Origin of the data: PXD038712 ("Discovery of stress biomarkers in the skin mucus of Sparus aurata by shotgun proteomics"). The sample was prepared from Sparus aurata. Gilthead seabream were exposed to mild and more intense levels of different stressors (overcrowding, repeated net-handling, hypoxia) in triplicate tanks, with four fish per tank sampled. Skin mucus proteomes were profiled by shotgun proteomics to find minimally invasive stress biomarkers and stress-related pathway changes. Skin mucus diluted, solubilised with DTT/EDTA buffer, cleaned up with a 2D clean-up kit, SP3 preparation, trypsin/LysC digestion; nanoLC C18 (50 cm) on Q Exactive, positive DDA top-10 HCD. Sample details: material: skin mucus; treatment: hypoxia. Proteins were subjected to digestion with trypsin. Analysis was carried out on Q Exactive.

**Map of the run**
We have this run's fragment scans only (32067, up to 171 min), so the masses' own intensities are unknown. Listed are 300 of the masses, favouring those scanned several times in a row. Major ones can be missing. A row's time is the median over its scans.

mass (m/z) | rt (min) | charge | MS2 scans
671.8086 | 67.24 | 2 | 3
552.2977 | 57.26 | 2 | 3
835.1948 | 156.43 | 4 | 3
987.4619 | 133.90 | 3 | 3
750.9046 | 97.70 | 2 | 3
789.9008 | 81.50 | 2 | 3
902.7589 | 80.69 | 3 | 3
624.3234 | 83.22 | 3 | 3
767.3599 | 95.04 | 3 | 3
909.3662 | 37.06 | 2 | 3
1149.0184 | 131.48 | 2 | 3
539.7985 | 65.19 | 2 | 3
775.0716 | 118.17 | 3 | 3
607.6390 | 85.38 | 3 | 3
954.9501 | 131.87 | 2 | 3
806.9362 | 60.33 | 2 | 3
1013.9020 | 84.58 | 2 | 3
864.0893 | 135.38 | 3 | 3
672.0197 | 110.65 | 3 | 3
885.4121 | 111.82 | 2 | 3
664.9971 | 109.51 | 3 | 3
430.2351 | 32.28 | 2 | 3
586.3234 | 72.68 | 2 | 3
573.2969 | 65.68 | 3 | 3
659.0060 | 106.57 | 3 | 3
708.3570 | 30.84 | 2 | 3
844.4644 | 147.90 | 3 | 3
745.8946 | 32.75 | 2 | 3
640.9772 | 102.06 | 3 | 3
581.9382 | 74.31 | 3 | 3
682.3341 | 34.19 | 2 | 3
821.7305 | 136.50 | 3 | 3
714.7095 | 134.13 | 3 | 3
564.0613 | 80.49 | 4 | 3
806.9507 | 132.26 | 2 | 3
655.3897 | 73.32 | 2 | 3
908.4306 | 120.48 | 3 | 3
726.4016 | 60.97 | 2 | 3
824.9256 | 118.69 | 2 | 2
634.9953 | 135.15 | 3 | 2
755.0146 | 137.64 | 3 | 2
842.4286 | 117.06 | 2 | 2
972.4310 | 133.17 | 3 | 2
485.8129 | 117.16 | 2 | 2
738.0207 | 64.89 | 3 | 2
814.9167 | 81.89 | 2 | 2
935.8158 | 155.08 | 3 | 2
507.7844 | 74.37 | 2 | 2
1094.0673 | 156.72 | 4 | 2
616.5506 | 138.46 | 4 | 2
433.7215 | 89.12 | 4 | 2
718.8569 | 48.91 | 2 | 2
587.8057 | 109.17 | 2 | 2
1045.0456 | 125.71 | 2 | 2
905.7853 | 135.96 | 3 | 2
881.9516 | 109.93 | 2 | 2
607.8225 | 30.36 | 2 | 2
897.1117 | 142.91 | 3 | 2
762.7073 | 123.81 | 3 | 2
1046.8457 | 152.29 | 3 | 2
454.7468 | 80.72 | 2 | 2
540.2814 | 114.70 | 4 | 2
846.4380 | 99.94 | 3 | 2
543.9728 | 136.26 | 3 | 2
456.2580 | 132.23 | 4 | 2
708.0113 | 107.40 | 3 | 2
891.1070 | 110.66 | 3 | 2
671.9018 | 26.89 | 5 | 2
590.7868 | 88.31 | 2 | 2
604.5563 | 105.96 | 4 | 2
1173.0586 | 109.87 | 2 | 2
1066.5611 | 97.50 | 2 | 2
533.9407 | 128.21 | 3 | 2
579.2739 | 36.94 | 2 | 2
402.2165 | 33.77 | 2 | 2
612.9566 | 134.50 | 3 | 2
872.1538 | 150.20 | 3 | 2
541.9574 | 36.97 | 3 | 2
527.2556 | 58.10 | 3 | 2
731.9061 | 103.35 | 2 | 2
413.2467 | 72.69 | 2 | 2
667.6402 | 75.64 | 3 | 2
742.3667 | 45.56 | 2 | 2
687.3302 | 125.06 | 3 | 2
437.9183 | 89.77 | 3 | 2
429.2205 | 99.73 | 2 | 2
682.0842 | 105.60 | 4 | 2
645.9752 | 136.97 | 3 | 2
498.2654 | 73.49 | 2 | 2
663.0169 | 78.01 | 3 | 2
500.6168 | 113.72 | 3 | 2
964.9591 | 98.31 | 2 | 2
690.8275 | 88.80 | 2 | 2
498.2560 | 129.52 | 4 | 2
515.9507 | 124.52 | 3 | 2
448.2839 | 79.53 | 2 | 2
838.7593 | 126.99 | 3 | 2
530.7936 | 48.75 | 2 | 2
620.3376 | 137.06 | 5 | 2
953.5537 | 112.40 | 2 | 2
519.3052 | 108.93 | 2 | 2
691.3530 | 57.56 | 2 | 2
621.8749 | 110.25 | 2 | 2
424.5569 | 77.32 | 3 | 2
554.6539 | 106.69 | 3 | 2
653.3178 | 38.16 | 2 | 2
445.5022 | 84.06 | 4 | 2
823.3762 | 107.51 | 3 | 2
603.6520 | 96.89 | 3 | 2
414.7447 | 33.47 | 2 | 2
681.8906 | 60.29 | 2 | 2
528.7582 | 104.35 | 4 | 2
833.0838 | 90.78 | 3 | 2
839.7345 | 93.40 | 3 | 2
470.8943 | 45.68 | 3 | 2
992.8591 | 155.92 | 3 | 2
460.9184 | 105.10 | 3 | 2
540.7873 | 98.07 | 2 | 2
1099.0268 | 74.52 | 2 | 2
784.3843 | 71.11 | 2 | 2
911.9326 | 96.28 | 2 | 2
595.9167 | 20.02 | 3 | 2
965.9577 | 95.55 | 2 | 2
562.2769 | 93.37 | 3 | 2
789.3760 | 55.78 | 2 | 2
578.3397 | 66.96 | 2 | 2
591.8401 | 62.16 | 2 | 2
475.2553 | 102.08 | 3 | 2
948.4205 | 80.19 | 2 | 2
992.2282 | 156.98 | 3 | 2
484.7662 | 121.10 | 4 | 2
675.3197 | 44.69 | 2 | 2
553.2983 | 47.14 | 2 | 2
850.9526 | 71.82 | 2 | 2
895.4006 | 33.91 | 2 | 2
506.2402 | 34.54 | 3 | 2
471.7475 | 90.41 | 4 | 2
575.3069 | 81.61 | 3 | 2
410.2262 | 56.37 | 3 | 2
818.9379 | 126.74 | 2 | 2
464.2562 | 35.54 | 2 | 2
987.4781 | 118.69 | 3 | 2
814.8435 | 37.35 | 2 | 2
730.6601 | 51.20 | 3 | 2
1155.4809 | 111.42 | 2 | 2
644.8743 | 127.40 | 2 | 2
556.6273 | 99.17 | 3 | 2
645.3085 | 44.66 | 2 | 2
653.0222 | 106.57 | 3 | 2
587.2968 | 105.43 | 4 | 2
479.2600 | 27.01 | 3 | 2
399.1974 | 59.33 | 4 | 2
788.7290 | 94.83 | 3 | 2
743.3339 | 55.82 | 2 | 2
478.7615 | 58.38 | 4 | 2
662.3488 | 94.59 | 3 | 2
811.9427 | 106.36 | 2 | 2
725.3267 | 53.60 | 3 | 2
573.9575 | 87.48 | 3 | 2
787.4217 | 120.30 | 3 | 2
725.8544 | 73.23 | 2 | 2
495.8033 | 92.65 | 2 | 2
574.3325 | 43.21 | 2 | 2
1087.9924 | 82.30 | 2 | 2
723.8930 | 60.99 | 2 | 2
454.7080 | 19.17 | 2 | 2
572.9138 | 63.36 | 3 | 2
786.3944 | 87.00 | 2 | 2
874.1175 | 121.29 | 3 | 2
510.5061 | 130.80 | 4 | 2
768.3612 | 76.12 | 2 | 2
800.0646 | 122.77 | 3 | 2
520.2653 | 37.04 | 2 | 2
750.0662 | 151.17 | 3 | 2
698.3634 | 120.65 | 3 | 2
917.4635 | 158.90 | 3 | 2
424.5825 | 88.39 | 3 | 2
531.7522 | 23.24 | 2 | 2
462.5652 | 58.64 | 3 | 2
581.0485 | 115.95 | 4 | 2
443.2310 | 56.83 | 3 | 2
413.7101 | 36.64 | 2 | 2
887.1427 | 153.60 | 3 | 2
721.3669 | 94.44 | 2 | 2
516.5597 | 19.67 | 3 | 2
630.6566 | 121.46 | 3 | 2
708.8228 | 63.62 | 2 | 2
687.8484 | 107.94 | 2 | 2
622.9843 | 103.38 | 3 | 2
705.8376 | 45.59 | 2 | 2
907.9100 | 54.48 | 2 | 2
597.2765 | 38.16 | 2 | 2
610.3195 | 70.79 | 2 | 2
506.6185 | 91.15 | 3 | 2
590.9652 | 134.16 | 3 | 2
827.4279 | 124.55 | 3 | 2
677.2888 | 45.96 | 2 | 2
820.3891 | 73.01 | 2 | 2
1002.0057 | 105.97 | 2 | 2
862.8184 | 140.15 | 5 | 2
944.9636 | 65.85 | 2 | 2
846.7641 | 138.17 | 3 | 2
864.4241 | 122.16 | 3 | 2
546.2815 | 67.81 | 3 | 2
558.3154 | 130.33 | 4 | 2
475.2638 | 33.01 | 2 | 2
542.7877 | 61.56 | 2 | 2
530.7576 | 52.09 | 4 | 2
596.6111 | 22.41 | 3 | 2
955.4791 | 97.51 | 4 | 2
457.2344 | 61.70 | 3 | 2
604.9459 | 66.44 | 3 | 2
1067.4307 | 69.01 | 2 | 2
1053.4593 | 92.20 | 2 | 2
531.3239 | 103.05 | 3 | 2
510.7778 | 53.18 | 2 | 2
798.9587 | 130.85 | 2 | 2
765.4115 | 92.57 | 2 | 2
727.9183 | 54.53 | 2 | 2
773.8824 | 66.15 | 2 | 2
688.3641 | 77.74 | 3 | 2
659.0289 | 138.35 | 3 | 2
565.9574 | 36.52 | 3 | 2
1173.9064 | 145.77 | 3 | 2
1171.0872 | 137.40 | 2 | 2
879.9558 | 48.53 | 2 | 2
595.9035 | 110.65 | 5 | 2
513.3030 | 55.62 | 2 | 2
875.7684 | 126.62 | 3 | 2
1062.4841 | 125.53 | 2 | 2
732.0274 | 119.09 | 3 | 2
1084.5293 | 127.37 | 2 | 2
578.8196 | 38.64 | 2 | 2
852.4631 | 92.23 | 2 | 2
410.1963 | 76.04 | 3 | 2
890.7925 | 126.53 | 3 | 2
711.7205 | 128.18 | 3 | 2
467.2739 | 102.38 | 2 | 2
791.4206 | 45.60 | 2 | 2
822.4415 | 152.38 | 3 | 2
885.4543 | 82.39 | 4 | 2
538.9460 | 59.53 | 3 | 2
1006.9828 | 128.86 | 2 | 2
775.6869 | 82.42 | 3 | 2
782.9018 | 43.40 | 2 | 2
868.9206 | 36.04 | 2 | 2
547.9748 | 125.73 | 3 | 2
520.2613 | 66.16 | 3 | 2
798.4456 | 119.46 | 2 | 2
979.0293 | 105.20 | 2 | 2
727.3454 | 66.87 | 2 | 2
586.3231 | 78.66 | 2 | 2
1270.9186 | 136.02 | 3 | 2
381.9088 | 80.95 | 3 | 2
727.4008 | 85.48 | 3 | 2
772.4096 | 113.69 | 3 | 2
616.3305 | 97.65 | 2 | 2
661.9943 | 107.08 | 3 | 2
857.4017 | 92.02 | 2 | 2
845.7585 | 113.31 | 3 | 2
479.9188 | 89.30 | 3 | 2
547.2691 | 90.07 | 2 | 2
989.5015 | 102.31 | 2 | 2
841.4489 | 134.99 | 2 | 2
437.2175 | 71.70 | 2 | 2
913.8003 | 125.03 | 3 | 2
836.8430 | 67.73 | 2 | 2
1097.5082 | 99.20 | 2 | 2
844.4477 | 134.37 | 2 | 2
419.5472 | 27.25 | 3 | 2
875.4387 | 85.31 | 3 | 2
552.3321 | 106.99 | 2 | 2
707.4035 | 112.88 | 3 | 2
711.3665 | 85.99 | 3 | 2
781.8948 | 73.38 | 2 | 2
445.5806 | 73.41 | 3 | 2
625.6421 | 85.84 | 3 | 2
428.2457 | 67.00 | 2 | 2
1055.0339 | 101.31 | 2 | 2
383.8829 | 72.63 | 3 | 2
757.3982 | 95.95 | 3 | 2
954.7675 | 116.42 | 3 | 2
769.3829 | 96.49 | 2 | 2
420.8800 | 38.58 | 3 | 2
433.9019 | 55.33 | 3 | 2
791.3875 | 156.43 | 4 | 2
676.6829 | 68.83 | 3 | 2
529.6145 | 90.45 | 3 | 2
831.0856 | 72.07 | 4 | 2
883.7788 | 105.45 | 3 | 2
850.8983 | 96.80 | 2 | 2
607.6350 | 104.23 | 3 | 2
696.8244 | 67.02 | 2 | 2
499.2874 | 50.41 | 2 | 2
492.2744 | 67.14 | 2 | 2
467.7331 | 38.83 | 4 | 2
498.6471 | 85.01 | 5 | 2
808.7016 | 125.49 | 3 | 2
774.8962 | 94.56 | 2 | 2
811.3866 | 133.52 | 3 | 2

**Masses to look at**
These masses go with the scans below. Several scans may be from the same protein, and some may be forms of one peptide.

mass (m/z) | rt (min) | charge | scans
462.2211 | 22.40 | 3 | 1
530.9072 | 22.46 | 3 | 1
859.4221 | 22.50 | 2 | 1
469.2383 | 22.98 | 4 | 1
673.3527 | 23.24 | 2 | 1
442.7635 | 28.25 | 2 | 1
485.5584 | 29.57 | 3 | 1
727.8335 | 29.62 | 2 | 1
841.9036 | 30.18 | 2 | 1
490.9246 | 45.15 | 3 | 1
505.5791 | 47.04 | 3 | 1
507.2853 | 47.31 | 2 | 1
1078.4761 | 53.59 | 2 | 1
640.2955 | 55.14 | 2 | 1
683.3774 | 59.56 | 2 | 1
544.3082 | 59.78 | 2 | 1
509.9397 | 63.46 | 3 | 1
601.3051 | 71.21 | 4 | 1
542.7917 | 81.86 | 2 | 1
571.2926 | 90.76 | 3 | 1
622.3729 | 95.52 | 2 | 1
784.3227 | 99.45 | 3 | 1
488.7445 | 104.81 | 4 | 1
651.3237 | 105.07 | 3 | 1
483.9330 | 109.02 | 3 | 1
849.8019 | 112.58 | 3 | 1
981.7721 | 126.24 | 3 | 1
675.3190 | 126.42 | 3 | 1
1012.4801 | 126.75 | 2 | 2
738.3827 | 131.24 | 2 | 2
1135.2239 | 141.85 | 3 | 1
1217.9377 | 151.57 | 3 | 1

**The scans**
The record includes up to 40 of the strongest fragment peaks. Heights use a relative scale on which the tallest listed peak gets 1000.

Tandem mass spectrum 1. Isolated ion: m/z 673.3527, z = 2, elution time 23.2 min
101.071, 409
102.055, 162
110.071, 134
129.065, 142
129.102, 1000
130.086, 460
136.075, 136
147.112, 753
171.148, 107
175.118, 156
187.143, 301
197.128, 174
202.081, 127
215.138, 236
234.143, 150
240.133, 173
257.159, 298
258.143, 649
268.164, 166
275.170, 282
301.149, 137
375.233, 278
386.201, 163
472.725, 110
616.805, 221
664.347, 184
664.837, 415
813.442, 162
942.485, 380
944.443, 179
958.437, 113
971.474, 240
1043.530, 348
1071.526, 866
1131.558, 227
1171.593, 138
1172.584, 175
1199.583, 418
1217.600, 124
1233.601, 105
What each peak is: 147.112 [y1]; 275.170 [y2]; 1131.558 [y9]; 616.805 [y10++]; 215.138 [b2]; 813.442 [b7]; 942.485 [b8]; 1071.526 [b9]; 1199.583 [b10]; 129.102 [y1-H2O]; 130.086 [y1-NH3]; 257.159 [y2-H2O]; 258.143 [y2-NH3]; 386.201 [y3-H2O]; 197.128 [b2-H2O]; 268.164 [b3-H2O]; 187.143 [a2]; 1043.530 [a9]; 1171.593 [a10]; 664.347 [p-H2O++]; 664.837 [p-NH3++]; 101.071 [imm Q]; 102.055 [imm E]
Peptide: ITALREEEEQK (99%)
From: Tripartite motif containing 35-13 (A0A671XWG1)

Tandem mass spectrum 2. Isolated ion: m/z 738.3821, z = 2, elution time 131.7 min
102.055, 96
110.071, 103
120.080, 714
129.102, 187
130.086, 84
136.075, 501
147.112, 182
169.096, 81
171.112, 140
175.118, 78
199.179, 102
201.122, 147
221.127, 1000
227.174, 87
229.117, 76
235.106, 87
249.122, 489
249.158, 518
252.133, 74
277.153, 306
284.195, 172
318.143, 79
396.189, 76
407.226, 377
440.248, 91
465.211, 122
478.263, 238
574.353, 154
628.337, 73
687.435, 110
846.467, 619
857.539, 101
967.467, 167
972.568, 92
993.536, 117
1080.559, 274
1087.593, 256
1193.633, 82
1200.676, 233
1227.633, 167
What each peak is: 147.112 [y1]; 407.226 [y3]; 478.263 [y4]; 846.467 [y8]; 993.536 [y9]; 1080.559 [y10]; 1227.633 [y11]; 249.122 [b2]; 396.189 [b3]; 129.102 [y1-H2O]; 130.086 [y1-NH3]; 465.211 [b4-H2O]; 221.127 [a2]; 169.096 [int PA]; 171.112 [int VA]; 201.122 [int TV]; 235.106 [int FS]; 440.248 [int PATVA]; 120.080 [imm F]; 136.075 [imm Y]
Peptide: TFFSFPATVAPYK (99%)
From: Glycine--tRNA ligase (GARS1, A0A671WEN4)
Further peaks fit a co-eluting peptide: IYIDDGLISLQVK (2+), giving 277.153 [b2]; 574.353 [y5]; 687.435 [y6]; 857.539 [y8]; 972.568 [y9]; 1087.593 [y10]; 1200.676 [y11]

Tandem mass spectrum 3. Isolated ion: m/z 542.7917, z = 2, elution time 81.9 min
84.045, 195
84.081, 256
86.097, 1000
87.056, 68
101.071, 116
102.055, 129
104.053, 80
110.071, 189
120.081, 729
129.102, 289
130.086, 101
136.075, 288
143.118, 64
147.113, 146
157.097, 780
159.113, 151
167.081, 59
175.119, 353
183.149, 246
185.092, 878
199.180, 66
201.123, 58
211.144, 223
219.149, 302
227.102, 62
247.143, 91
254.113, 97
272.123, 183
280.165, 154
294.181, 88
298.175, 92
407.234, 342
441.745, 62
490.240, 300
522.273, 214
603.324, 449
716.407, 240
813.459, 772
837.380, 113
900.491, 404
What each peak is: 175.119 [y1]; 490.240 [y3]; 603.324 [y4]; 716.407 [y5]; 813.459 [y6]; 407.234 [y6++]; 900.491 [y7]; 185.092 [b2]; 272.123 [b3]; 441.745 [y7-H2O++]; 167.081 [b2-H2O]; 254.113 [b3-H2O]; 157.097 [a2]; 183.149 [int PL-CO]; 211.144 [int PL]; 280.165 [int SPL-H2O]; 298.175 [int SPL]; 84.045 [imm E-H2O]; 86.097 [imm L/I]; 102.055 [imm E]
Peptide: SPSPLIWER (99%)
From: non-specific serine/threonine protein kinase (zmp:0000000881, A0A671Y3S1)

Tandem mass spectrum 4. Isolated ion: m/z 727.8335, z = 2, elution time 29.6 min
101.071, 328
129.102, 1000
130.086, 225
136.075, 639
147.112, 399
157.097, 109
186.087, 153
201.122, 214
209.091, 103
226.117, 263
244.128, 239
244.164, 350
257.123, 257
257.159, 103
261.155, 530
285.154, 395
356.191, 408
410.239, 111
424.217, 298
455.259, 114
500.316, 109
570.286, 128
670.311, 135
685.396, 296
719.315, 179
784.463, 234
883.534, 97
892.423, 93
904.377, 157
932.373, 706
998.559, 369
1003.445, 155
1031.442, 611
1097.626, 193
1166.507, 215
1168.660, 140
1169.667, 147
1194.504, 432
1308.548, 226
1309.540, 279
What each peak is: 147.112 [y1]; 261.155 [y2]; 424.217 [y3]; 670.311 [y10++]; 932.373 [b7]; 1031.442 [b8]; 1194.504 [b9]; 1308.548 [b10]; 129.102 [y1-H2O]; 130.086 [y1-NH3]; 244.128 [y2-NH3]; 201.122 [a2]; 904.377 [a7]; 1003.445 [a8]; 1166.507 [a9]; 719.315 [p-NH3++]; 136.075 [imm Y]; 1309.540 [b10 iso1]
Peptide: DLEREC(cam)EVYNK (99%)
From: non-specific serine/threonine protein kinase (zmp:0000000881, A0A671Y3S1)
Further peaks fit a co-eluting peptide: VGQAVDVVGQAGKPK (2+), giving 157.097 [b2]; 244.164 [y2]; 285.154 [b3]; 356.191 [b4]; 455.259 [b5]; 500.316 [y5]; 570.286 [b6]; 685.396 [y7]; 784.463 [y8]; 883.534 [y9]; 998.559 [y10]; 1097.626 [y11]; 1168.660 [y12]

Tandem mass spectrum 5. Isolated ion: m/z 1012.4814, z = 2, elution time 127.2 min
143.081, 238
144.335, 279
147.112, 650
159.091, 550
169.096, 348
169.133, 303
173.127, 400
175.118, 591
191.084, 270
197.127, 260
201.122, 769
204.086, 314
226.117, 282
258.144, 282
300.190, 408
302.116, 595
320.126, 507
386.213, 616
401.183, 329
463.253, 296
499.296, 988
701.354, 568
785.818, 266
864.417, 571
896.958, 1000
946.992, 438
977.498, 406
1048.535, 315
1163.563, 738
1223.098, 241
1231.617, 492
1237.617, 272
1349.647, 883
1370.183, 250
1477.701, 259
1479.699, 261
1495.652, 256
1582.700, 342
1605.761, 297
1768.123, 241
What each peak is: 175.118 [y1]; 386.213 [y3]; 499.296 [y4]; 701.354 [y6]; 864.417 [y7]; 977.498 [y8]; 1048.535 [y9]; 1163.563 [y10]; 1349.647 [y11]; 1477.701 [y12]; 1605.761 [y13]; 320.126 [b3]; 302.116 [b3-H2O]; 401.183 [b4-H2O]; 191.084 [a2]; 173.127 [int TV-CO]; 201.122 [int TV]; 159.091 [imm W]
Peptide: SMTVQQWDAIYSDLPNR (99%)
From: Phosphoacetylglucosamine mutase (PGM3, A0A671X0C9)

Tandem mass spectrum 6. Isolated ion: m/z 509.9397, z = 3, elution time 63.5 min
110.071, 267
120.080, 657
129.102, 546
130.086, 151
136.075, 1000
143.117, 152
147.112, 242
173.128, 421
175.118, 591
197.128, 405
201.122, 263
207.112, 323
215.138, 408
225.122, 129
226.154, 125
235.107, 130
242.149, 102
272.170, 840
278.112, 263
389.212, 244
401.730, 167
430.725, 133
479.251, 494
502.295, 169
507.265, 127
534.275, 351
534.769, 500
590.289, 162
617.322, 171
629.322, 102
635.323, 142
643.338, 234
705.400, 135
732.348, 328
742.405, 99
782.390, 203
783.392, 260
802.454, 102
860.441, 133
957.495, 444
What each peak is: 175.118 [y1]; 389.212 [y3]; 502.295 [y4]; 617.322 [y5]; 732.348 [y6]; 860.441 [y7]; 430.725 [y7++]; 957.495 [y8]; 479.251 [y8++]; 643.338 [y11++]; 534.275 [y9-H2O++]; 534.769 [y9-NH3++]; 225.122 [b2-H2O]; 215.138 [a2]
Peptide: ELSLQPKDDIVDR (99%)
From: Glycine--tRNA ligase (GARS1, A0A671WEN4)

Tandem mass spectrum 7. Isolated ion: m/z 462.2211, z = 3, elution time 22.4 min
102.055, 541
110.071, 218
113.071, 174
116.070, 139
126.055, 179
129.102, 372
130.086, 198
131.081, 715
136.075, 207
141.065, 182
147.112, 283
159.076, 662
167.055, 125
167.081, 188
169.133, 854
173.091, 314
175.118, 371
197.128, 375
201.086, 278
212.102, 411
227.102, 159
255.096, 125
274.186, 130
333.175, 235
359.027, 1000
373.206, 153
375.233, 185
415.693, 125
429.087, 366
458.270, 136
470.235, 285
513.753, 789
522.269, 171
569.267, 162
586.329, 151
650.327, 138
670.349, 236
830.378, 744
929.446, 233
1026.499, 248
What each peak is: 147.112 [y1]; 333.175 [y3]; 470.235 [y4]; 670.349 [y6]; 830.378 [y7]; 415.693 [y7++]; 929.446 [y8]; 1026.499 [y9]; 513.753 [y9++]; 159.076 [b2]; 129.102 [y1-H2O]; 130.086 [y1-NH3]; 569.267 [y10-H2O++]; 141.065 [b2-H2O]; 212.102 [b3-H2O]; 131.081 [a2]; 169.133 [int PV-CO]; 173.091 [int AE-CO]; 197.128 [int PV]; 201.086 [int AE]; 227.102 [int EP]; 102.055 [imm E]; 110.071 [imm H]
Peptide: ASAEPVC(cam)SLHGEK (99%)
From: Tripartite motif containing 35-13 (A0A671XWG1)

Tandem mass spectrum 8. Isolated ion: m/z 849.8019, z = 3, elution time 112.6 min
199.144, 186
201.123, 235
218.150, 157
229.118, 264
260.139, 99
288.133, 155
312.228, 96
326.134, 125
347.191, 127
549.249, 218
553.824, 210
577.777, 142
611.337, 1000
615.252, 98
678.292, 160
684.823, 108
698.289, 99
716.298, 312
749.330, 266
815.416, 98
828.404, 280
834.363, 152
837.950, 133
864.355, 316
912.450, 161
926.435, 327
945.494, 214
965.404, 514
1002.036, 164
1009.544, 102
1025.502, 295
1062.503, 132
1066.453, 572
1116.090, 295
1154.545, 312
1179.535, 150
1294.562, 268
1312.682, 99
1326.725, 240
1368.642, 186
What each peak is: 218.150 [y2]; 1326.725 [y13]; 553.824 [b9++]; 611.337 [b10++]; 837.950 [b14++]; 945.494 [b17++]; 1002.036 [b18++]; 1116.090 [b20++]; 201.123 [y2-NH3]; 1009.544 [y19-H2O++]
Peptide: RVQQRPLLDDPQLDSGALIDVAK (90%)
From: Tripartite motif containing 35-13 (A0A671XWG1)

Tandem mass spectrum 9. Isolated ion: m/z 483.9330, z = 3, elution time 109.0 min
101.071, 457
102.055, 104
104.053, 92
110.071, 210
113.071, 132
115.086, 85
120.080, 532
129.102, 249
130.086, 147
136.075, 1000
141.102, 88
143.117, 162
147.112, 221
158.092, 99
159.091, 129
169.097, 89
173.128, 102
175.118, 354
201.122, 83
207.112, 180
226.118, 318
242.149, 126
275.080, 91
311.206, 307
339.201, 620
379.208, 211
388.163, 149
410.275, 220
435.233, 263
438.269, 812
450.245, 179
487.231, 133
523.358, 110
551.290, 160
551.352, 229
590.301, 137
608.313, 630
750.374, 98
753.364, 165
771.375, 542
What each peak is: 175.118 [y1]; 379.208 [y3]; 450.245 [y4]; 551.290 [y5]; 608.313 [y6]; 771.375 [y7]; 169.097 [b2]; 226.118 [b3]; 339.201 [b4]; 438.269 [b5]; 551.352 [b6]; 158.092 [y1-NH3]; 590.301 [y6-H2O]; 753.364 [y7-H2O]; 141.102 [a2]; 311.206 [a4]; 410.275 [a5]; 523.358 [a6]; 242.149 [int LQ]; 101.071 [imm Q]; 120.080 [imm F]; 136.075 [imm Y]
Peptide: PAGLVLQYGTAGFR (99%)
From: Phosphoacetylglucosamine mutase (PGM3, A0A671X0C9)

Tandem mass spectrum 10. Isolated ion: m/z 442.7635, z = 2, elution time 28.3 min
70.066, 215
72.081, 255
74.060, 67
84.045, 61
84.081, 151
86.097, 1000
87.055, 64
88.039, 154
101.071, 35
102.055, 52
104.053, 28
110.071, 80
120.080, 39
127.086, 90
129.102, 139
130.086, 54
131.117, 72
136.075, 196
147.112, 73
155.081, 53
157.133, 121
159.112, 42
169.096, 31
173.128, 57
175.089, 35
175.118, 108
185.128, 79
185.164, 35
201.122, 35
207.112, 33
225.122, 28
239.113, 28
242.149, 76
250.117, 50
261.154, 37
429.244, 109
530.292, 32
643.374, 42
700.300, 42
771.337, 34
What each peak is: 147.112 [y1]; 261.154 [y2]; 429.244 [y4]; 530.292 [y5]; 643.374 [y6]; 242.149 [b2]; 129.102 [y1-H2O]; 130.086 [y1-NH3]; 225.122 [b2-NH3]; 169.096 [int PA]; 70.066 [imm P]; 74.060 [imm T]; 84.045 [imm Q-NH3]; 84.081 [imm K-NH3]; 86.097 [imm L/I]; 87.055 [imm N]; 101.071 [imm Q]
Peptide: IQLTPANK (99%)
From: non-specific serine/threonine protein kinase (zmp:0000000881, A0A671Y3S1)

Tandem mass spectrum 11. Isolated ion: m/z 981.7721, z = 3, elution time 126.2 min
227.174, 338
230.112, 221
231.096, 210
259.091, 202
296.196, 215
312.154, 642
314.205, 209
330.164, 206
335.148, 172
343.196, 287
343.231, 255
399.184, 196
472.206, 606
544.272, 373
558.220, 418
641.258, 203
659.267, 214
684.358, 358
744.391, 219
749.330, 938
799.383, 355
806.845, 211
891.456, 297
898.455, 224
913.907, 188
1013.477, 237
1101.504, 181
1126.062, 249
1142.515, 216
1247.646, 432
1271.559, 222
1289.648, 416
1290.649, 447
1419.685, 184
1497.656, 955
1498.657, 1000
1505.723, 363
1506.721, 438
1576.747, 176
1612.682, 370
What each peak is: 335.148 [y2]; 472.206 [y3]; 684.358 [y5]; 799.383 [y6]; 898.455 [y7]; 1013.477 [y8]; 1142.515 [y9]; 1271.559 [y10]; 1497.656 [y12]; 749.330 [y12++]; 1612.682 [y13]; 806.845 [y13++]; 913.907 [y15++]; 259.091 [b2]; 231.096 [a2]; 312.154 [int PVD]; 330.164 [int DTI]; 399.184 [int SPVD]; 558.220 [int PVDMD]; 659.267 [int PVDMDT]; 1498.657 [y12 iso1]
Peptide: EESPVDMDTITLDPEEEDVDLVHC(cam)R (99%)
From: Protein phosphatase 1 regulatory subunit 7 (ppp1r7, A0A671UUD8)

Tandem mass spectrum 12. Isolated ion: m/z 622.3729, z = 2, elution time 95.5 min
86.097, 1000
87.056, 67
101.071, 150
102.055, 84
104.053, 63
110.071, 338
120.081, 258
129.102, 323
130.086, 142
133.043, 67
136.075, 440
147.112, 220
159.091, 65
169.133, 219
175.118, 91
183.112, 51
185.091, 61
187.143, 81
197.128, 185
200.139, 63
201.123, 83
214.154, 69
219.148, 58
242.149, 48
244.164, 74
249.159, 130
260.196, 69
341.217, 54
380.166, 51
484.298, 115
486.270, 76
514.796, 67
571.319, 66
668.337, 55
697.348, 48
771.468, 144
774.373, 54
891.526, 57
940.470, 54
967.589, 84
What each peak is: 147.112 [y1]; 771.468 [y7]; 967.589 [y9]; 484.298 [y9++]; 129.102 [y1-H2O]; 130.086 [y1-NH3]; 200.139 [y2-H2O]; 201.123 [y2-NH3]; 249.159 [a2]; 169.133 [int PV-CO]; 197.128 [int PV]; 214.154 [int IQ-CO]; 242.149 [int IQ]; 341.217 [int VIQ]; 86.097 [imm L/I]; 101.071 [imm Q]; 136.075 [imm Y]
Peptide: LYPVIQQALAK (90%)
From: Exosome complex component MTR3 (EXOSC6, A0A671VBC3)

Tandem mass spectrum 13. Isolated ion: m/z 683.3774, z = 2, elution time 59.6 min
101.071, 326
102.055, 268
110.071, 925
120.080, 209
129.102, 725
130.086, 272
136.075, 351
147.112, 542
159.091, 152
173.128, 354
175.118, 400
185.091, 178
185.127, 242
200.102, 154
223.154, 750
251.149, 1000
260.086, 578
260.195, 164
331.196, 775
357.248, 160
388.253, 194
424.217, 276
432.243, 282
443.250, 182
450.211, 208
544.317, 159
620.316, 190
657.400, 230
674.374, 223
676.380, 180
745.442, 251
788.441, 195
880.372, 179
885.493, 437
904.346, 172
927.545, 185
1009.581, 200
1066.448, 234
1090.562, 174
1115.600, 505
What each peak is: 147.112 [y1]; 260.195 [y2]; 388.253 [y4]; 1115.600 [y12]; 251.149 [b2]; 129.102 [y1-H2O]; 130.086 [y1-NH3]; 223.154 [a2]; 674.374 [p-H2O++]; 110.071 [imm H]
Peptide: HLTVDGANGIGALK (90%)
From: Phosphoacetylglucosamine mutase (PGM3, A0A671X0C9)
Further peaks fit a co-eluting peptide: KGTDDEEETASPMLQIQR (3+), giving 175.118 [y1]; 544.317 [y4]; 657.400 [y5]; 788.441 [y6]; 885.493 [y7]; 904.346 [b8]

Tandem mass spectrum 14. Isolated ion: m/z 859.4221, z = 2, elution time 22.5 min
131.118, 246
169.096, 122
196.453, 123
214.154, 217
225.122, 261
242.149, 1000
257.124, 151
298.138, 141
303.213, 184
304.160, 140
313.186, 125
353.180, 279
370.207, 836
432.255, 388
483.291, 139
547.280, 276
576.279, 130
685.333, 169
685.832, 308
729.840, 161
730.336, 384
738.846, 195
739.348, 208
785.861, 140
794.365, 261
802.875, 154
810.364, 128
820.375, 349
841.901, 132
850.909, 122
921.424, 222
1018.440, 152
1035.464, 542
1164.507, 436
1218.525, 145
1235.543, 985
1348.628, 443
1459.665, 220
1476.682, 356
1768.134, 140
What each peak is: 303.213 [y2]; 432.255 [y3]; 547.280 [y4]; 820.375 [y7]; 921.424 [y8]; 1035.464 [y9]; 1164.507 [y10]; 1235.543 [y11]; 1348.628 [y12]; 1476.682 [y13]; 738.846 [y13++]; 802.875 [y14++]; 242.149 [b2]; 370.207 [b3]; 483.291 [b4]; 1018.440 [y9-NH3]; 1218.525 [y11-NH3]; 1459.665 [y13-NH3]; 729.840 [y13-H2O++]; 730.336 [y13-NH3++]; 794.365 [y14-NH3++]; 225.122 [b2-NH3]; 353.180 [b3-NH3]; 214.154 [a2]; 850.909 [p-NH3++]; 257.124 [int QQ]; 313.186 [int QLA]; 739.348 [y13++ iso1]
Peptide: IQQLAENTGTDDERK (99%)
From: Phosphoacetylglucosamine mutase (PGM3, A0A671X0C9)

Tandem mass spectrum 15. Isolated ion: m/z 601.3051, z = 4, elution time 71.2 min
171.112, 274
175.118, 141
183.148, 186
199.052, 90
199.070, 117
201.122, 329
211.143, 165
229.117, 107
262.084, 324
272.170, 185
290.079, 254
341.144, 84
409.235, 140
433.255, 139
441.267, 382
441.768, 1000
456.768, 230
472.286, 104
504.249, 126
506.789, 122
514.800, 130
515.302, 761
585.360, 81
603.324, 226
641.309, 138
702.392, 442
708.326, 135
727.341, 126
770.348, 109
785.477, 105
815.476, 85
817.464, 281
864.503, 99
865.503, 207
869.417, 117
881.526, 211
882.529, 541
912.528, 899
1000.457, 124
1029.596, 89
What each peak is: 175.118 [y1]; 504.249 [y4]; 641.309 [y5]; 770.348 [y6]; 869.417 [y7]; 1000.457 [y8]; 727.341 [y12++]; 229.117 [b2]; 708.326 [b6]; 201.122 [a2]
Peptide: DIVHQDLKPENIMVEHNTNR (90%)
From: non-specific serine/threonine protein kinase (zmp:0000000881, A0A671Y3S1)

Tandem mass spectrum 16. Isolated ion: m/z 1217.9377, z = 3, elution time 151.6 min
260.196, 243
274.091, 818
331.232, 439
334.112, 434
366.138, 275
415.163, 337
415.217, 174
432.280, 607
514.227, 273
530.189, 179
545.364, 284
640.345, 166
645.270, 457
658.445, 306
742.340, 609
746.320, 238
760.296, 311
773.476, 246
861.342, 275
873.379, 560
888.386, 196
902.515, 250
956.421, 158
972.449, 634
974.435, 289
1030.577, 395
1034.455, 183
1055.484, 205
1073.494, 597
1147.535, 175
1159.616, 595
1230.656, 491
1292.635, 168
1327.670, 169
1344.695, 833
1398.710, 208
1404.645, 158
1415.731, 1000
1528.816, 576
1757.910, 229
What each peak is: 260.196 [y2]; 331.232 [y3]; 432.280 [y4]; 545.364 [y5]; 658.445 [y6]; 773.476 [y7]; 902.515 [y8]; 1030.577 [y9]; 1159.616 [y10]; 1230.656 [y11]; 1344.695 [y12]; 1415.731 [y13]; 1528.816 [y14]; 1757.910 [y16]; 742.340 [b7]; 873.379 [b8]; 972.449 [b9]; 1073.494 [b10]; 1327.670 [y12-NH3]; 1398.710 [y13-NH3]; 1055.484 [b10-H2O]; 415.163 [int PMGE]; 415.217 [int VTP(ox)T]; 645.270 [int PMGEMV]
Peptide: LVDPMGEMVTP(ox)TWEGYATQLANAEQEDLLTALK at M+1 (55%); alternatively LVDPMGEMVTPTW(ox)EGYATQLANAEQEDLLTALK at M+1 (35%)
These differ only in where the modification sits.
From: Phosphoacetylglucosamine mutase (PGM3, A0A671X0C9)

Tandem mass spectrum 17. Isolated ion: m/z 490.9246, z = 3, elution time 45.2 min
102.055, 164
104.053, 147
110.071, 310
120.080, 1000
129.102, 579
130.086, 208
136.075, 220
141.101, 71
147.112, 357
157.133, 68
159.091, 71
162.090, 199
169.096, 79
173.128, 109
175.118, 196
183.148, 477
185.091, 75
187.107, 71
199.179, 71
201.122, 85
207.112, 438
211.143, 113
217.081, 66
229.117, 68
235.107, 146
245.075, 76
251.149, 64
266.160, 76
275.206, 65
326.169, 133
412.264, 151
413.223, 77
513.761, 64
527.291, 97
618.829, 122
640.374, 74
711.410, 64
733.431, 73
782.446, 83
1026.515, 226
What each peak is: 147.112 [y1]; 275.206 [y2]; 412.264 [y3]; 527.291 [y4]; 640.374 [y5]; 711.410 [y6]; 782.446 [y7]; 1026.515 [y9]; 513.761 [y9++]; 618.829 [y11++]; 235.107 [b2]; 129.102 [y1-H2O]; 130.086 [y1-NH3]; 207.112 [a2]; 183.148 [int PI-CO]; 185.091 [int SP]; 201.122 [int ID-CO]; 211.143 [int PI]; 217.081 [int DE-CO]; 229.117 [int ID]; 245.075 [int DE]; 266.160 [int HK]; 326.169 [int PID]; 102.055 [imm E]; 110.071 [imm H]; 120.080 [imm F]
Peptide: FSPIDEAALDHKK (99%)
From: Tripartite motif containing 35-13 (A0A671XWG1)

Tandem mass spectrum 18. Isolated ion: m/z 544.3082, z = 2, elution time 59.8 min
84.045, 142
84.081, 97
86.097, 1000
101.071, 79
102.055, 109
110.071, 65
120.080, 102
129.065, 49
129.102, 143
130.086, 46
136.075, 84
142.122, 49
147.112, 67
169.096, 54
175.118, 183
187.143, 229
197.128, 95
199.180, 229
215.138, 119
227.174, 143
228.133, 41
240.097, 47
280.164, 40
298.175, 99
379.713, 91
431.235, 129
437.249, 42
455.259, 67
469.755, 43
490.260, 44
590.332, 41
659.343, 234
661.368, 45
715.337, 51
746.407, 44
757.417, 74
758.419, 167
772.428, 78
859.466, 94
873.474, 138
What each peak is: 175.118 [y1]; 431.235 [y4]; 659.343 [y6]; 772.428 [y7]; 873.474 [y8]; 215.138 [b2]; 197.128 [b2-H2O]; 298.175 [b3-H2O]; 187.143 [a2]; 86.097 [imm L/I]
Peptide: LTTLDIAANR (99%)
From: Protein phosphatase 1 regulatory subunit 7 (ppp1r7, A0A671UUD8)

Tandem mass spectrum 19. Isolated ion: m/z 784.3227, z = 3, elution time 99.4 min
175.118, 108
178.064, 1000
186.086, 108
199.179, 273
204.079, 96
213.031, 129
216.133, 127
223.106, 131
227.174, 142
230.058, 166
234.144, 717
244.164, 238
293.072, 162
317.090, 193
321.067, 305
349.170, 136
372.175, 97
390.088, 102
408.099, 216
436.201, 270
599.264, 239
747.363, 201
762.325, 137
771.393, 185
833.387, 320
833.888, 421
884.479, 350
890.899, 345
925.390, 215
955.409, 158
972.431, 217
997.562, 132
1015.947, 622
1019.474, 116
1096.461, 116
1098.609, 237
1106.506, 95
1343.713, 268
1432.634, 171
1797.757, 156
What each peak is: 234.144 [y2]; 349.170 [y3]; 436.201 [y4]; 599.264 [y5]; 762.325 [y6]; 925.390 [y7]; 747.363 [y12++]; 833.387 [y14++]; 890.899 [y15++]; 972.431 [y16++]; 1015.947 [y17++]; 321.067 [b2]; 408.099 [b3]; 216.133 [y2-H2O]; 390.088 [b3-H2O]; 293.072 [a2]; 199.179 [int II-CO]; 227.174 [int II]; 833.888 [y14++ iso1]
Peptide: C(cam)C(cam)SYDGDADRIIYYYSDSK (99%)
From: Phosphoacetylglucosamine mutase (PGM3, A0A671X0C9)

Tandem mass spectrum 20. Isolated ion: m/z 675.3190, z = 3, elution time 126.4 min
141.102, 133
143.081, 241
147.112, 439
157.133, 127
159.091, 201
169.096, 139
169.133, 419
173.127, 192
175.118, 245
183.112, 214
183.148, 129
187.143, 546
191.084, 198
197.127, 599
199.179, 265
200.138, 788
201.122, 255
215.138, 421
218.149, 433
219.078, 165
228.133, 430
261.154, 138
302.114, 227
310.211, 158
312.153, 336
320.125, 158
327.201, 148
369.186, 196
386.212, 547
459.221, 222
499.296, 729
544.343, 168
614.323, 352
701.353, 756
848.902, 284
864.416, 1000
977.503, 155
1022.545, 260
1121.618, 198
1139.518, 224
Same neutral mass as scan 5, in a different charge state. Shared peaks include that scan's b3, y1, y3, y4, y6, y7 and y8.
What each peak is: 175.118 [y1]; 386.212 [y3]; 499.296 [y4]; 614.323 [y5]; 701.353 [y6]; 864.416 [y7]; 977.503 [y8]; 219.078 [b2]; 320.125 [b3]; 369.186 [y3-NH3]; 302.114 [b3-H2O]; 191.084 [a2]; 159.091 [imm W]
Peptide: SMTVQQWDAIYSDLPNR (90%)
From: Phosphoacetylglucosamine mutase (PGM3, A0A671X0C9)

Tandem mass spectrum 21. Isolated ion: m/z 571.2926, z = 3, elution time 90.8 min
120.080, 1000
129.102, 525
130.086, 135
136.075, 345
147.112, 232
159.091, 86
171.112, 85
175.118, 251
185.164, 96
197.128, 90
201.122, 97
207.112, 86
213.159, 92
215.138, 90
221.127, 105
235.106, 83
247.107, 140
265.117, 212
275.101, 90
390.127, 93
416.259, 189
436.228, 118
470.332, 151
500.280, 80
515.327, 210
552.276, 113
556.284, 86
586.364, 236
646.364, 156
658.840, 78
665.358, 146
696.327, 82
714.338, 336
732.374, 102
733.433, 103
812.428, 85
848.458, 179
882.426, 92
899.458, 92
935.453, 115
What each peak is: 147.112 [y1]; 552.276 [y4]; 665.358 [y5]; 812.428 [y6]; 899.458 [y7]; 714.338 [b6]; 129.102 [y1-H2O]; 130.086 [y1-NH3]; 696.327 [b6-H2O]; 882.426 [b8-H2O]; 215.138 [a2]; 207.112 [int SF-CO]; 235.106 [int SF]; 120.080 [imm F]; 136.075 [imm Y]
Peptide: ELRAEDVSFLQNYK (90%)
From: a variant or close relative of Tripartite motif containing 35-13 (A0A671XWG1)

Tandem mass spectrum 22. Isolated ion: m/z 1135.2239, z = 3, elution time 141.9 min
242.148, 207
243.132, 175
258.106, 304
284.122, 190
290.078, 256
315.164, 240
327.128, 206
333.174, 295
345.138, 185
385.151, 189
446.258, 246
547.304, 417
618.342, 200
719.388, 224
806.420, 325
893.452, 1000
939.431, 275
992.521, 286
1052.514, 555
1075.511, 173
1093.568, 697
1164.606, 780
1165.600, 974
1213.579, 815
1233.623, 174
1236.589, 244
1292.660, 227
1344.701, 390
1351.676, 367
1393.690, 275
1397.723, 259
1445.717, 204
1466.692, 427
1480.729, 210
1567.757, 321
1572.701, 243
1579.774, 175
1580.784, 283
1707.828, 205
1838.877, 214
What each peak is: 333.174 [y3]; 446.258 [y4]; 547.304 [y5]; 618.342 [y6]; 719.388 [y7]; 806.420 [y8]; 893.452 [y9]; 992.521 [y10]; 1093.568 [y11]; 1164.606 [y12]; 1292.660 [y13]; 1393.690 [y14]; 1480.729 [y15]; 1567.757 [y16]; 939.431 [b9]; 1052.514 [b10]; 1165.600 [b11]; 1351.676 [b12]; 1466.692 [b13]; 1579.774 [b14]; 1707.828 [b15]; 315.164 [y3-H2O]; 242.148 [int LQ]; 243.132 [int LE]; 258.106 [int QE]; 327.128 [int QES-H2O]; 345.138 [int QES]; 1580.784 [b14 iso1]
Peptide: VMSLADNHALLWDLQESSTQATVSSTATLEGK (99%)
From: EARP complex and GARP complex interacting protein 1 (EIPR1, A0A671VWQ8)

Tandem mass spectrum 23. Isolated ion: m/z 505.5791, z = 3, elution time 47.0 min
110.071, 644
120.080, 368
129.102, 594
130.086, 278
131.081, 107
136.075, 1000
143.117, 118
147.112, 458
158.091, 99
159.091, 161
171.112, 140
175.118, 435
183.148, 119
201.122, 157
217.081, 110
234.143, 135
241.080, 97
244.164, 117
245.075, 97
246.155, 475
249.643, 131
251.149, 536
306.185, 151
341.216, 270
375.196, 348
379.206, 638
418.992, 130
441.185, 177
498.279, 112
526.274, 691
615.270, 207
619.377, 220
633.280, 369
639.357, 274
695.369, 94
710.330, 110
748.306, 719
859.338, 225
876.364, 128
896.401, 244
What each peak is: 175.118 [y1]; 246.155 [y2]; 375.196 [y3]; 633.280 [y5]; 748.306 [y6]; 876.364 [y7]; 251.149 [b2]; 379.206 [b3]; 526.274 [b4]; 639.357 [b5]; 158.091 [y1-NH3]; 615.270 [y5-H2O]; 859.338 [y7-NH3]; 498.279 [a4]; 217.081 [int DE-CO]; 245.075 [int DE]; 110.071 [imm H]; 120.080 [imm F]
Peptide: LHQFLQDEEEAR (99%)
From: Tripartite motif containing 35-13 (A0A671XWG1)

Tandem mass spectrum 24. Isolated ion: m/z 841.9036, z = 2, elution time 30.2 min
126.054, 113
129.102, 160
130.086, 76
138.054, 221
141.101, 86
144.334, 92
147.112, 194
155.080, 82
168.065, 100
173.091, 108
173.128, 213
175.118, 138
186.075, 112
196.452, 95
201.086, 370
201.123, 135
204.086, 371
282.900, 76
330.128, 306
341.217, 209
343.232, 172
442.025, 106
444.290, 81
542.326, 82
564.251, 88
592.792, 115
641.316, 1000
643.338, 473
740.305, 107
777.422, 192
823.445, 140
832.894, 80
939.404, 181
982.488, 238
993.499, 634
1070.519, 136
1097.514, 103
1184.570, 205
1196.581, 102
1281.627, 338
What each peak is: 147.112 [y1]; 643.338 [y6]; 982.488 [y9]; 1097.514 [y10]; 1196.581 [y11]; 201.123 [b2]; 129.102 [y1-H2O]; 130.086 [y1-NH3]; 173.128 [a2]; 832.894 [p-H2O++]; 330.128 [int DVD]
Peptide: SINGDVDPNQPPNTSK (90%)
From: Protein phosphatase 1 regulatory subunit 7 (ppp1r7, A0A671UUD8)

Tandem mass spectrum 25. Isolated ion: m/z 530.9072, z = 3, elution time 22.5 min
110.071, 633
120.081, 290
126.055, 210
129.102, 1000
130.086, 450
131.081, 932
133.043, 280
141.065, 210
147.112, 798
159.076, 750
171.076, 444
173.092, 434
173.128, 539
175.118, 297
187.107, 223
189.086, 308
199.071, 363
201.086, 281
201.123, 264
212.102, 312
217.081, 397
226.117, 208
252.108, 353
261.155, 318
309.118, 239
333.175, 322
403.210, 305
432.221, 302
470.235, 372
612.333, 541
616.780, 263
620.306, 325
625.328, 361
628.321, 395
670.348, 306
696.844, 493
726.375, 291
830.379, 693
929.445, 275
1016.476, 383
What each peak is: 147.112 [y1]; 333.175 [y3]; 470.235 [y4]; 670.348 [y6]; 830.379 [y7]; 929.445 [y8]; 1016.476 [y9]; 616.780 [y11++]; 159.076 [b2]; 129.102 [y1-H2O]; 130.086 [y1-NH3]; 141.065 [b2-H2O]; 212.102 [b3-H2O]; 131.081 [a2]; 173.092 [int AE-CO]; 173.128 [int SL-CO]; 187.107 [int SV]; 189.086 [int ES-CO]; 199.071 [int ES-H2O]; 201.086 [int AE]; 201.123 [int SL]; 217.081 [int ES]; 110.071 [imm H]; 133.043 [imm C(cam)]
Peptide: ASAESESVC(cam)SLHGEK (99%)
From: a variant or close relative of Tripartite motif containing 35-13 (A0A671XWG1)

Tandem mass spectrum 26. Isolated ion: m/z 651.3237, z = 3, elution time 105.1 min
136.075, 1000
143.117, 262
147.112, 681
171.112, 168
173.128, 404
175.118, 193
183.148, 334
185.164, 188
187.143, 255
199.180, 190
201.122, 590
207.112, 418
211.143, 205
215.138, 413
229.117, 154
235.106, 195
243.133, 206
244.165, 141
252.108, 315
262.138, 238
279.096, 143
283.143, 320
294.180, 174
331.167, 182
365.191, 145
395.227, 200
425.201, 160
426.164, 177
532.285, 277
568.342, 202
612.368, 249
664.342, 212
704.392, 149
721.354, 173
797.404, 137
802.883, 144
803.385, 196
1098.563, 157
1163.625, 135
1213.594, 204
What each peak is: 147.112 [y1]; 294.180 [y2]; 395.227 [y3]; 532.285 [y4]; 1098.563 [y9]; 1213.594 [y10]; 721.354 [y12++]; 802.883 [y13++]; 201.122 [b2]; 173.128 [a2]; 426.164 [int FYD]; 136.075 [imm Y]; 803.385 [y13++ iso1]
Peptide: LSFYDLDTNTHIHTFK (99%)
From: Tripartite motif containing 35-13 (A0A671XWG1)

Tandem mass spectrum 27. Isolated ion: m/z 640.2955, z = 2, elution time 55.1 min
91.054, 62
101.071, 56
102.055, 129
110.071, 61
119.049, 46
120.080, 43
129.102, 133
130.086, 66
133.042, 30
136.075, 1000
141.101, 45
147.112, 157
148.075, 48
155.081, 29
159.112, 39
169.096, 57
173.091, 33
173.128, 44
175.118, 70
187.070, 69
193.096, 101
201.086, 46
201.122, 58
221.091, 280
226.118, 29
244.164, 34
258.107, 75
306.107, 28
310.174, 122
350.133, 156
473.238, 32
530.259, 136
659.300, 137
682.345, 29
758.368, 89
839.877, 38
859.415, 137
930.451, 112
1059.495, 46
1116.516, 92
What each peak is: 147.112 [y1]; 310.174 [y2]; 473.238 [y3]; 530.259 [y4]; 659.300 [y5]; 758.368 [y6]; 859.415 [y7]; 930.451 [y8]; 1059.495 [y9]; 1116.516 [y10]; 221.091 [b2]; 350.133 [b3]; 129.102 [y1-H2O]; 130.086 [y1-NH3]; 193.096 [a2]; 155.081 [int AT-H2O]; 173.091 [int AT]; 173.128 [int TV-CO]; 187.070 [int GE]; 201.086 [int EA]; 201.122 [int TV]; 258.107 [int GEA]; 102.055 [imm E]; 136.075 [imm Y]
Peptide: YGEATVEGYYK (99%)
From: Phosphoacetylglucosamine mutase (PGM3, A0A671X0C9)

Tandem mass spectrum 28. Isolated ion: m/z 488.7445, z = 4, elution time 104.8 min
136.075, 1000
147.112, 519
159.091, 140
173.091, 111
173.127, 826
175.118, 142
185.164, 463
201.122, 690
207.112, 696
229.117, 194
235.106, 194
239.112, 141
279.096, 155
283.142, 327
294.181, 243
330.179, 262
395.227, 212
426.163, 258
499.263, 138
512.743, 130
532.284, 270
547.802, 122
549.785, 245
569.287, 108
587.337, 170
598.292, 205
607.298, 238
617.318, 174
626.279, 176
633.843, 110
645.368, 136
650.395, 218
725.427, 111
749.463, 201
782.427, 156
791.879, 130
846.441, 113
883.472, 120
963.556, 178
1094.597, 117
Same neutral mass as scan 26, at another charge and at about the same time. The peaks in common include that scan's b2, y1, y2, y3 and y4.
What each peak is: 147.112 [y1]; 294.181 [y2]; 395.227 [y3]; 532.284 [y4]; 645.368 [y5]; 782.427 [y6]; 883.472 [y7]; 499.263 [y8++]; 549.785 [y9++]; 607.298 [y10++]; 201.122 [b2]; 626.279 [b5]; 598.292 [y10-H2O++]; 330.179 [b3-H2O]; 173.127 [a2]; 207.112 [int SF-CO]; 229.117 [int DL]; 235.106 [int SF]; 239.112 [int TH]; 279.096 [int YD]; 426.163 [int FYD]; 136.075 [imm Y]
Peptide: LSFYDLDTNTHIHTFK (99%)
From: Tripartite motif containing 35-13 (A0A671XWG1)

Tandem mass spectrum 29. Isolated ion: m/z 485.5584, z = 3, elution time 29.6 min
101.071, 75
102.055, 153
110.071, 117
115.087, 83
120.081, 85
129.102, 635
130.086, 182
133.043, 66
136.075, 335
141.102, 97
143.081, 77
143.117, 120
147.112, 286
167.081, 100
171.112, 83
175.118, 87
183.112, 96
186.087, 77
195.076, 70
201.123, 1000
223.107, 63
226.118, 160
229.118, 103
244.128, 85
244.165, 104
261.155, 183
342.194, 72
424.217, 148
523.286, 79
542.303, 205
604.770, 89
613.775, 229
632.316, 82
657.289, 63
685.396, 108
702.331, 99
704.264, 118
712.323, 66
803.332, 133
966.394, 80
Same neutral mass as scan 4, at another charge and at about the same time. Recurring here: that scan's y1, y2 and y3.
What each peak is: 147.112 [y1]; 261.155 [y2]; 424.217 [y3]; 523.286 [y4]; 613.775 [y9++]; 229.118 [b2]; 803.332 [b6]; 129.102 [y1-H2O]; 130.086 [y1-NH3]; 244.128 [y2-NH3]; 604.770 [y9-H2O++]; 201.123 [a2]; 102.055 [imm E]; 133.043 [imm C(cam)]; 136.075 [imm Y]
Peptide: DLEREC(cam)EVYNK (99%)
From: non-specific serine/threonine protein kinase (zmp:0000000881, A0A671Y3S1)

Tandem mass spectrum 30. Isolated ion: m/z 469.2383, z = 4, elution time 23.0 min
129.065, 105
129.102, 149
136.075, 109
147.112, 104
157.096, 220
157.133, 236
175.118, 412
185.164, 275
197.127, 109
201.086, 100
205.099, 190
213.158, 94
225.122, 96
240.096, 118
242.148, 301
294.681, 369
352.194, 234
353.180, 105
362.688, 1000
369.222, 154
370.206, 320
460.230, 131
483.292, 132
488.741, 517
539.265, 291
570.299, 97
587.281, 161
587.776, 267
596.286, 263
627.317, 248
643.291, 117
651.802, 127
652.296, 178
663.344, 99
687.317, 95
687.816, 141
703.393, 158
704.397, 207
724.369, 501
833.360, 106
Relative to scan 14, the neutral mass is about 156.09 Da heavier. Recurring here: that scan's b2, b3 and b4.
What each peak is: 175.118 [y1]; 294.681 [y4++]; 352.194 [y5++]; 460.230 [y7++]; 488.741 [y8++]; 539.265 [y9++]; 596.286 [y10++]; 242.148 [b2]; 370.206 [b3]; 483.292 [b4]; 587.281 [y10-H2O++]; 587.776 [y10-NH3++]; 651.802 [y11-H2O++]; 652.296 [y11-NH3++]; 687.317 [y12-H2O++]; 687.816 [y12-NH3++]; 225.122 [b2-NH3]; 353.180 [b3-NH3]; 201.086 [int AE]
Peptide: IQQLAENTGTDDERKR (99%)
From: Phosphoacetylglucosamine mutase (PGM3, A0A671X0C9)

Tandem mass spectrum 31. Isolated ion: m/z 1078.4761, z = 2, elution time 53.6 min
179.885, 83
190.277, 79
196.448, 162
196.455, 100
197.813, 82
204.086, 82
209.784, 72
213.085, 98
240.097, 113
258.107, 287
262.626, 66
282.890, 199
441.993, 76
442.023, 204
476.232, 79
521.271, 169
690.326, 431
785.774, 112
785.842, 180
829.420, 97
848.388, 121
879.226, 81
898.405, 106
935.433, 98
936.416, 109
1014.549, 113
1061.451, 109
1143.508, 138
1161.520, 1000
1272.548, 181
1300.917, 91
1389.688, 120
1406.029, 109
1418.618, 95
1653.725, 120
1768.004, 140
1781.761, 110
What each peak is: 690.326 [y6]; 848.388 [y8]; 935.433 [y9]; 1161.520 [y11]; 1418.618 [y13]; 1781.761 [y16]; 1143.508 [y11-H2O]; 1272.548 [y12-NH3]; 258.107 [b3-H2O]
Peptide: STSVESFEQPESGTPTSEEK (90%)
From: BCL9 transcription coactivator (BCL9, A0A671W945)

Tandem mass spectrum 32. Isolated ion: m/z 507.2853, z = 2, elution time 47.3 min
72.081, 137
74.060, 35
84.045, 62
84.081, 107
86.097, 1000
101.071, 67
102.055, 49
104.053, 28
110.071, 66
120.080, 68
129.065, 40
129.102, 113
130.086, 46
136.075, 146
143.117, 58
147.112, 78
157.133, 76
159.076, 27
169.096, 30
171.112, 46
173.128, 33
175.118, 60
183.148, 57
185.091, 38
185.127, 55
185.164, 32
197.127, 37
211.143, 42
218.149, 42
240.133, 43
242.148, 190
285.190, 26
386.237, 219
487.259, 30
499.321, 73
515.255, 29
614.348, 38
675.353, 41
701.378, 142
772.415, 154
What each peak is: 147.112 [y1]; 218.149 [y2]; 386.237 [y4]; 499.321 [y5]; 614.348 [y6]; 701.378 [y7]; 772.415 [y8]; 129.065 [b2]; 242.148 [b3]; 129.102 [y1-H2O]; 130.086 [y1-NH3]; 101.071 [a2]; 143.117 [int GL-CO]; 157.133 [int LA-CO]; 159.076 [int AS]; 169.096 [int PA]; 171.112 [int GL]; 183.148 [int LP-CO]; 185.127 [int LA]; 211.143 [int LP]; 240.133 [int PAA]; 84.081 [imm K-NH3]; 86.097 [imm L/I]
Peptide: AGLASDLPAAK (99%)
From: LIM domain and actin-binding protein 1-like (LOC115584052, A0A671YEX2)

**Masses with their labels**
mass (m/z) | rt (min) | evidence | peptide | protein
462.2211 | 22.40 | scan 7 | ASAEPVC(cam)SLHGEK | Tripartite motif containing 35-13 (A0A671XWG1)
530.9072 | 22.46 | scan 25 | ASAESESVC(cam)SLHGEK | a variant or close relative of Tripartite motif containing 35-13 (A0A671XWG1)
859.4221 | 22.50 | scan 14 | IQQLAENTGTDDERK | PGM3
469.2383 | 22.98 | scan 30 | IQQLAENTGTDDERKR | PGM3
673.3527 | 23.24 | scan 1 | ITALREEEEQK | Tripartite motif containing 35-13 (A0A671XWG1)
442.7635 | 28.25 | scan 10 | IQLTPANK | non-specific serine/threonine protein kinase (A0A671Y3S1)
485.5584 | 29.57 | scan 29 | DLEREC(cam)EVYNK | non-specific serine/threonine protein kinase (A0A671Y3S1)
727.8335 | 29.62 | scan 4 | DLEREC(cam)EVYNK | non-specific serine/threonine protein kinase (A0A671Y3S1)
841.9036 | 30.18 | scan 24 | SINGDVDPNQPPNTSK | ppp1r7
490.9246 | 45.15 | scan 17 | FSPIDEAALDHKK | Tripartite motif containing 35-13 (A0A671XWG1)
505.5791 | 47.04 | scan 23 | LHQFLQDEEEAR | Tripartite motif containing 35-13 (A0A671XWG1)
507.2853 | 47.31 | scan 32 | AGLASDLPAAK | LIM domain and actin-binding protein 1-like (A0A671YEX2)
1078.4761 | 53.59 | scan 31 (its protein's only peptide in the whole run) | STSVESFEQPESGTPTSEEK | BCL9 (rests on one peptide)
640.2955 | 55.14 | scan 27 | YGEATVEGYYK | PGM3
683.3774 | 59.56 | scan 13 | HLTVDGANGIGALK | PGM3
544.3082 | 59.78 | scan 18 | LTTLDIAANR | ppp1r7
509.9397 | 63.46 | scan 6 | ELSLQPKDDIVDR | GARS1
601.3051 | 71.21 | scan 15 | DIVHQDLKPENIMVEHNTNR | non-specific serine/threonine protein kinase (A0A671Y3S1)
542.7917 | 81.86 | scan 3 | SPSPLIWER | non-specific serine/threonine protein kinase (A0A671Y3S1)
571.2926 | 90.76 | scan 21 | ELRAEDVSFLQNYK | a variant or close relative of Tripartite motif containing 35-13 (A0A671XWG1)
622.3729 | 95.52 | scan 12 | LYPVIQQALAK | EXOSC6
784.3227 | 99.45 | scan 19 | C(cam)C(cam)SYDGDADRIIYYYSDSK | PGM3
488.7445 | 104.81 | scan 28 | LSFYDLDTNTHIHTFK | Tripartite motif containing 35-13 (A0A671XWG1)
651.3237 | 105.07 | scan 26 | LSFYDLDTNTHIHTFK | Tripartite motif containing 35-13 (A0A671XWG1)
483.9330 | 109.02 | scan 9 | PAGLVLQYGTAGFR | PGM3
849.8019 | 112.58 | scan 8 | RVQQRPLLDDPQLDSGALIDVAK | Tripartite motif containing 35-13 (A0A671XWG1)
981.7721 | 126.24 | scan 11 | EESPVDMDTITLDPEEEDVDLVHC(cam)R | ppp1r7
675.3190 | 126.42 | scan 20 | SMTVQQWDAIYSDLPNR | PGM3
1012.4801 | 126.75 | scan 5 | SMTVQQWDAIYSDLPNR | PGM3
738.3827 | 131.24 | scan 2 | TFFSFPATVAPYK | GARS1
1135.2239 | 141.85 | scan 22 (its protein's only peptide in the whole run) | VMSLADNHALLWDLQESSTQATVSSTATLEGK | EIPR1 (rests on one peptide)
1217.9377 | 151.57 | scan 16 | LVDPMGEMVTP(ox)TWEGYATQLANAEQEDLLTALK at M+1 (site uncertain) | PGM3

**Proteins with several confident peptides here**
- Scans 1, 7, 8, 17, 21, 23, 25, 26 and 28: 8 peptides of Tripartite motif containing 35-13 (A0A671XWG1) or of its close relatives.
- Scans 2 and 6: 2 peptides of Glycine--tRNA ligase (GARS1, A0A671WEN4). These scans cover residues 118-130 and 612-624 of its 748 residues.
- Scans 3, 4, 10, 15 and 29: 4 peptides of non-specific serine/threonine protein kinase (zmp:0000000881, A0A671Y3S1). These scans cover residues 40-50, 94-101, 119-138 and 380-388 of its 494 residues.
- Scans 5, 9, 13, 14, 16, 19, 20, 27 and 30: 8 peptides of Phosphoacetylglucosamine mutase (PGM3, A0A671X0C9). These scans cover residues 18-31, 77-109, 177-187, 209-222, 274-292, 389-404 and 438-454 of its 546 residues.
- Scans 11, 18 and 24: 3 peptides of Protein phosphatase 1 regulatory subunit 7 (ppp1r7, A0A671UUD8). These scans cover residues 67-107 and 296-305 of its 380 residues.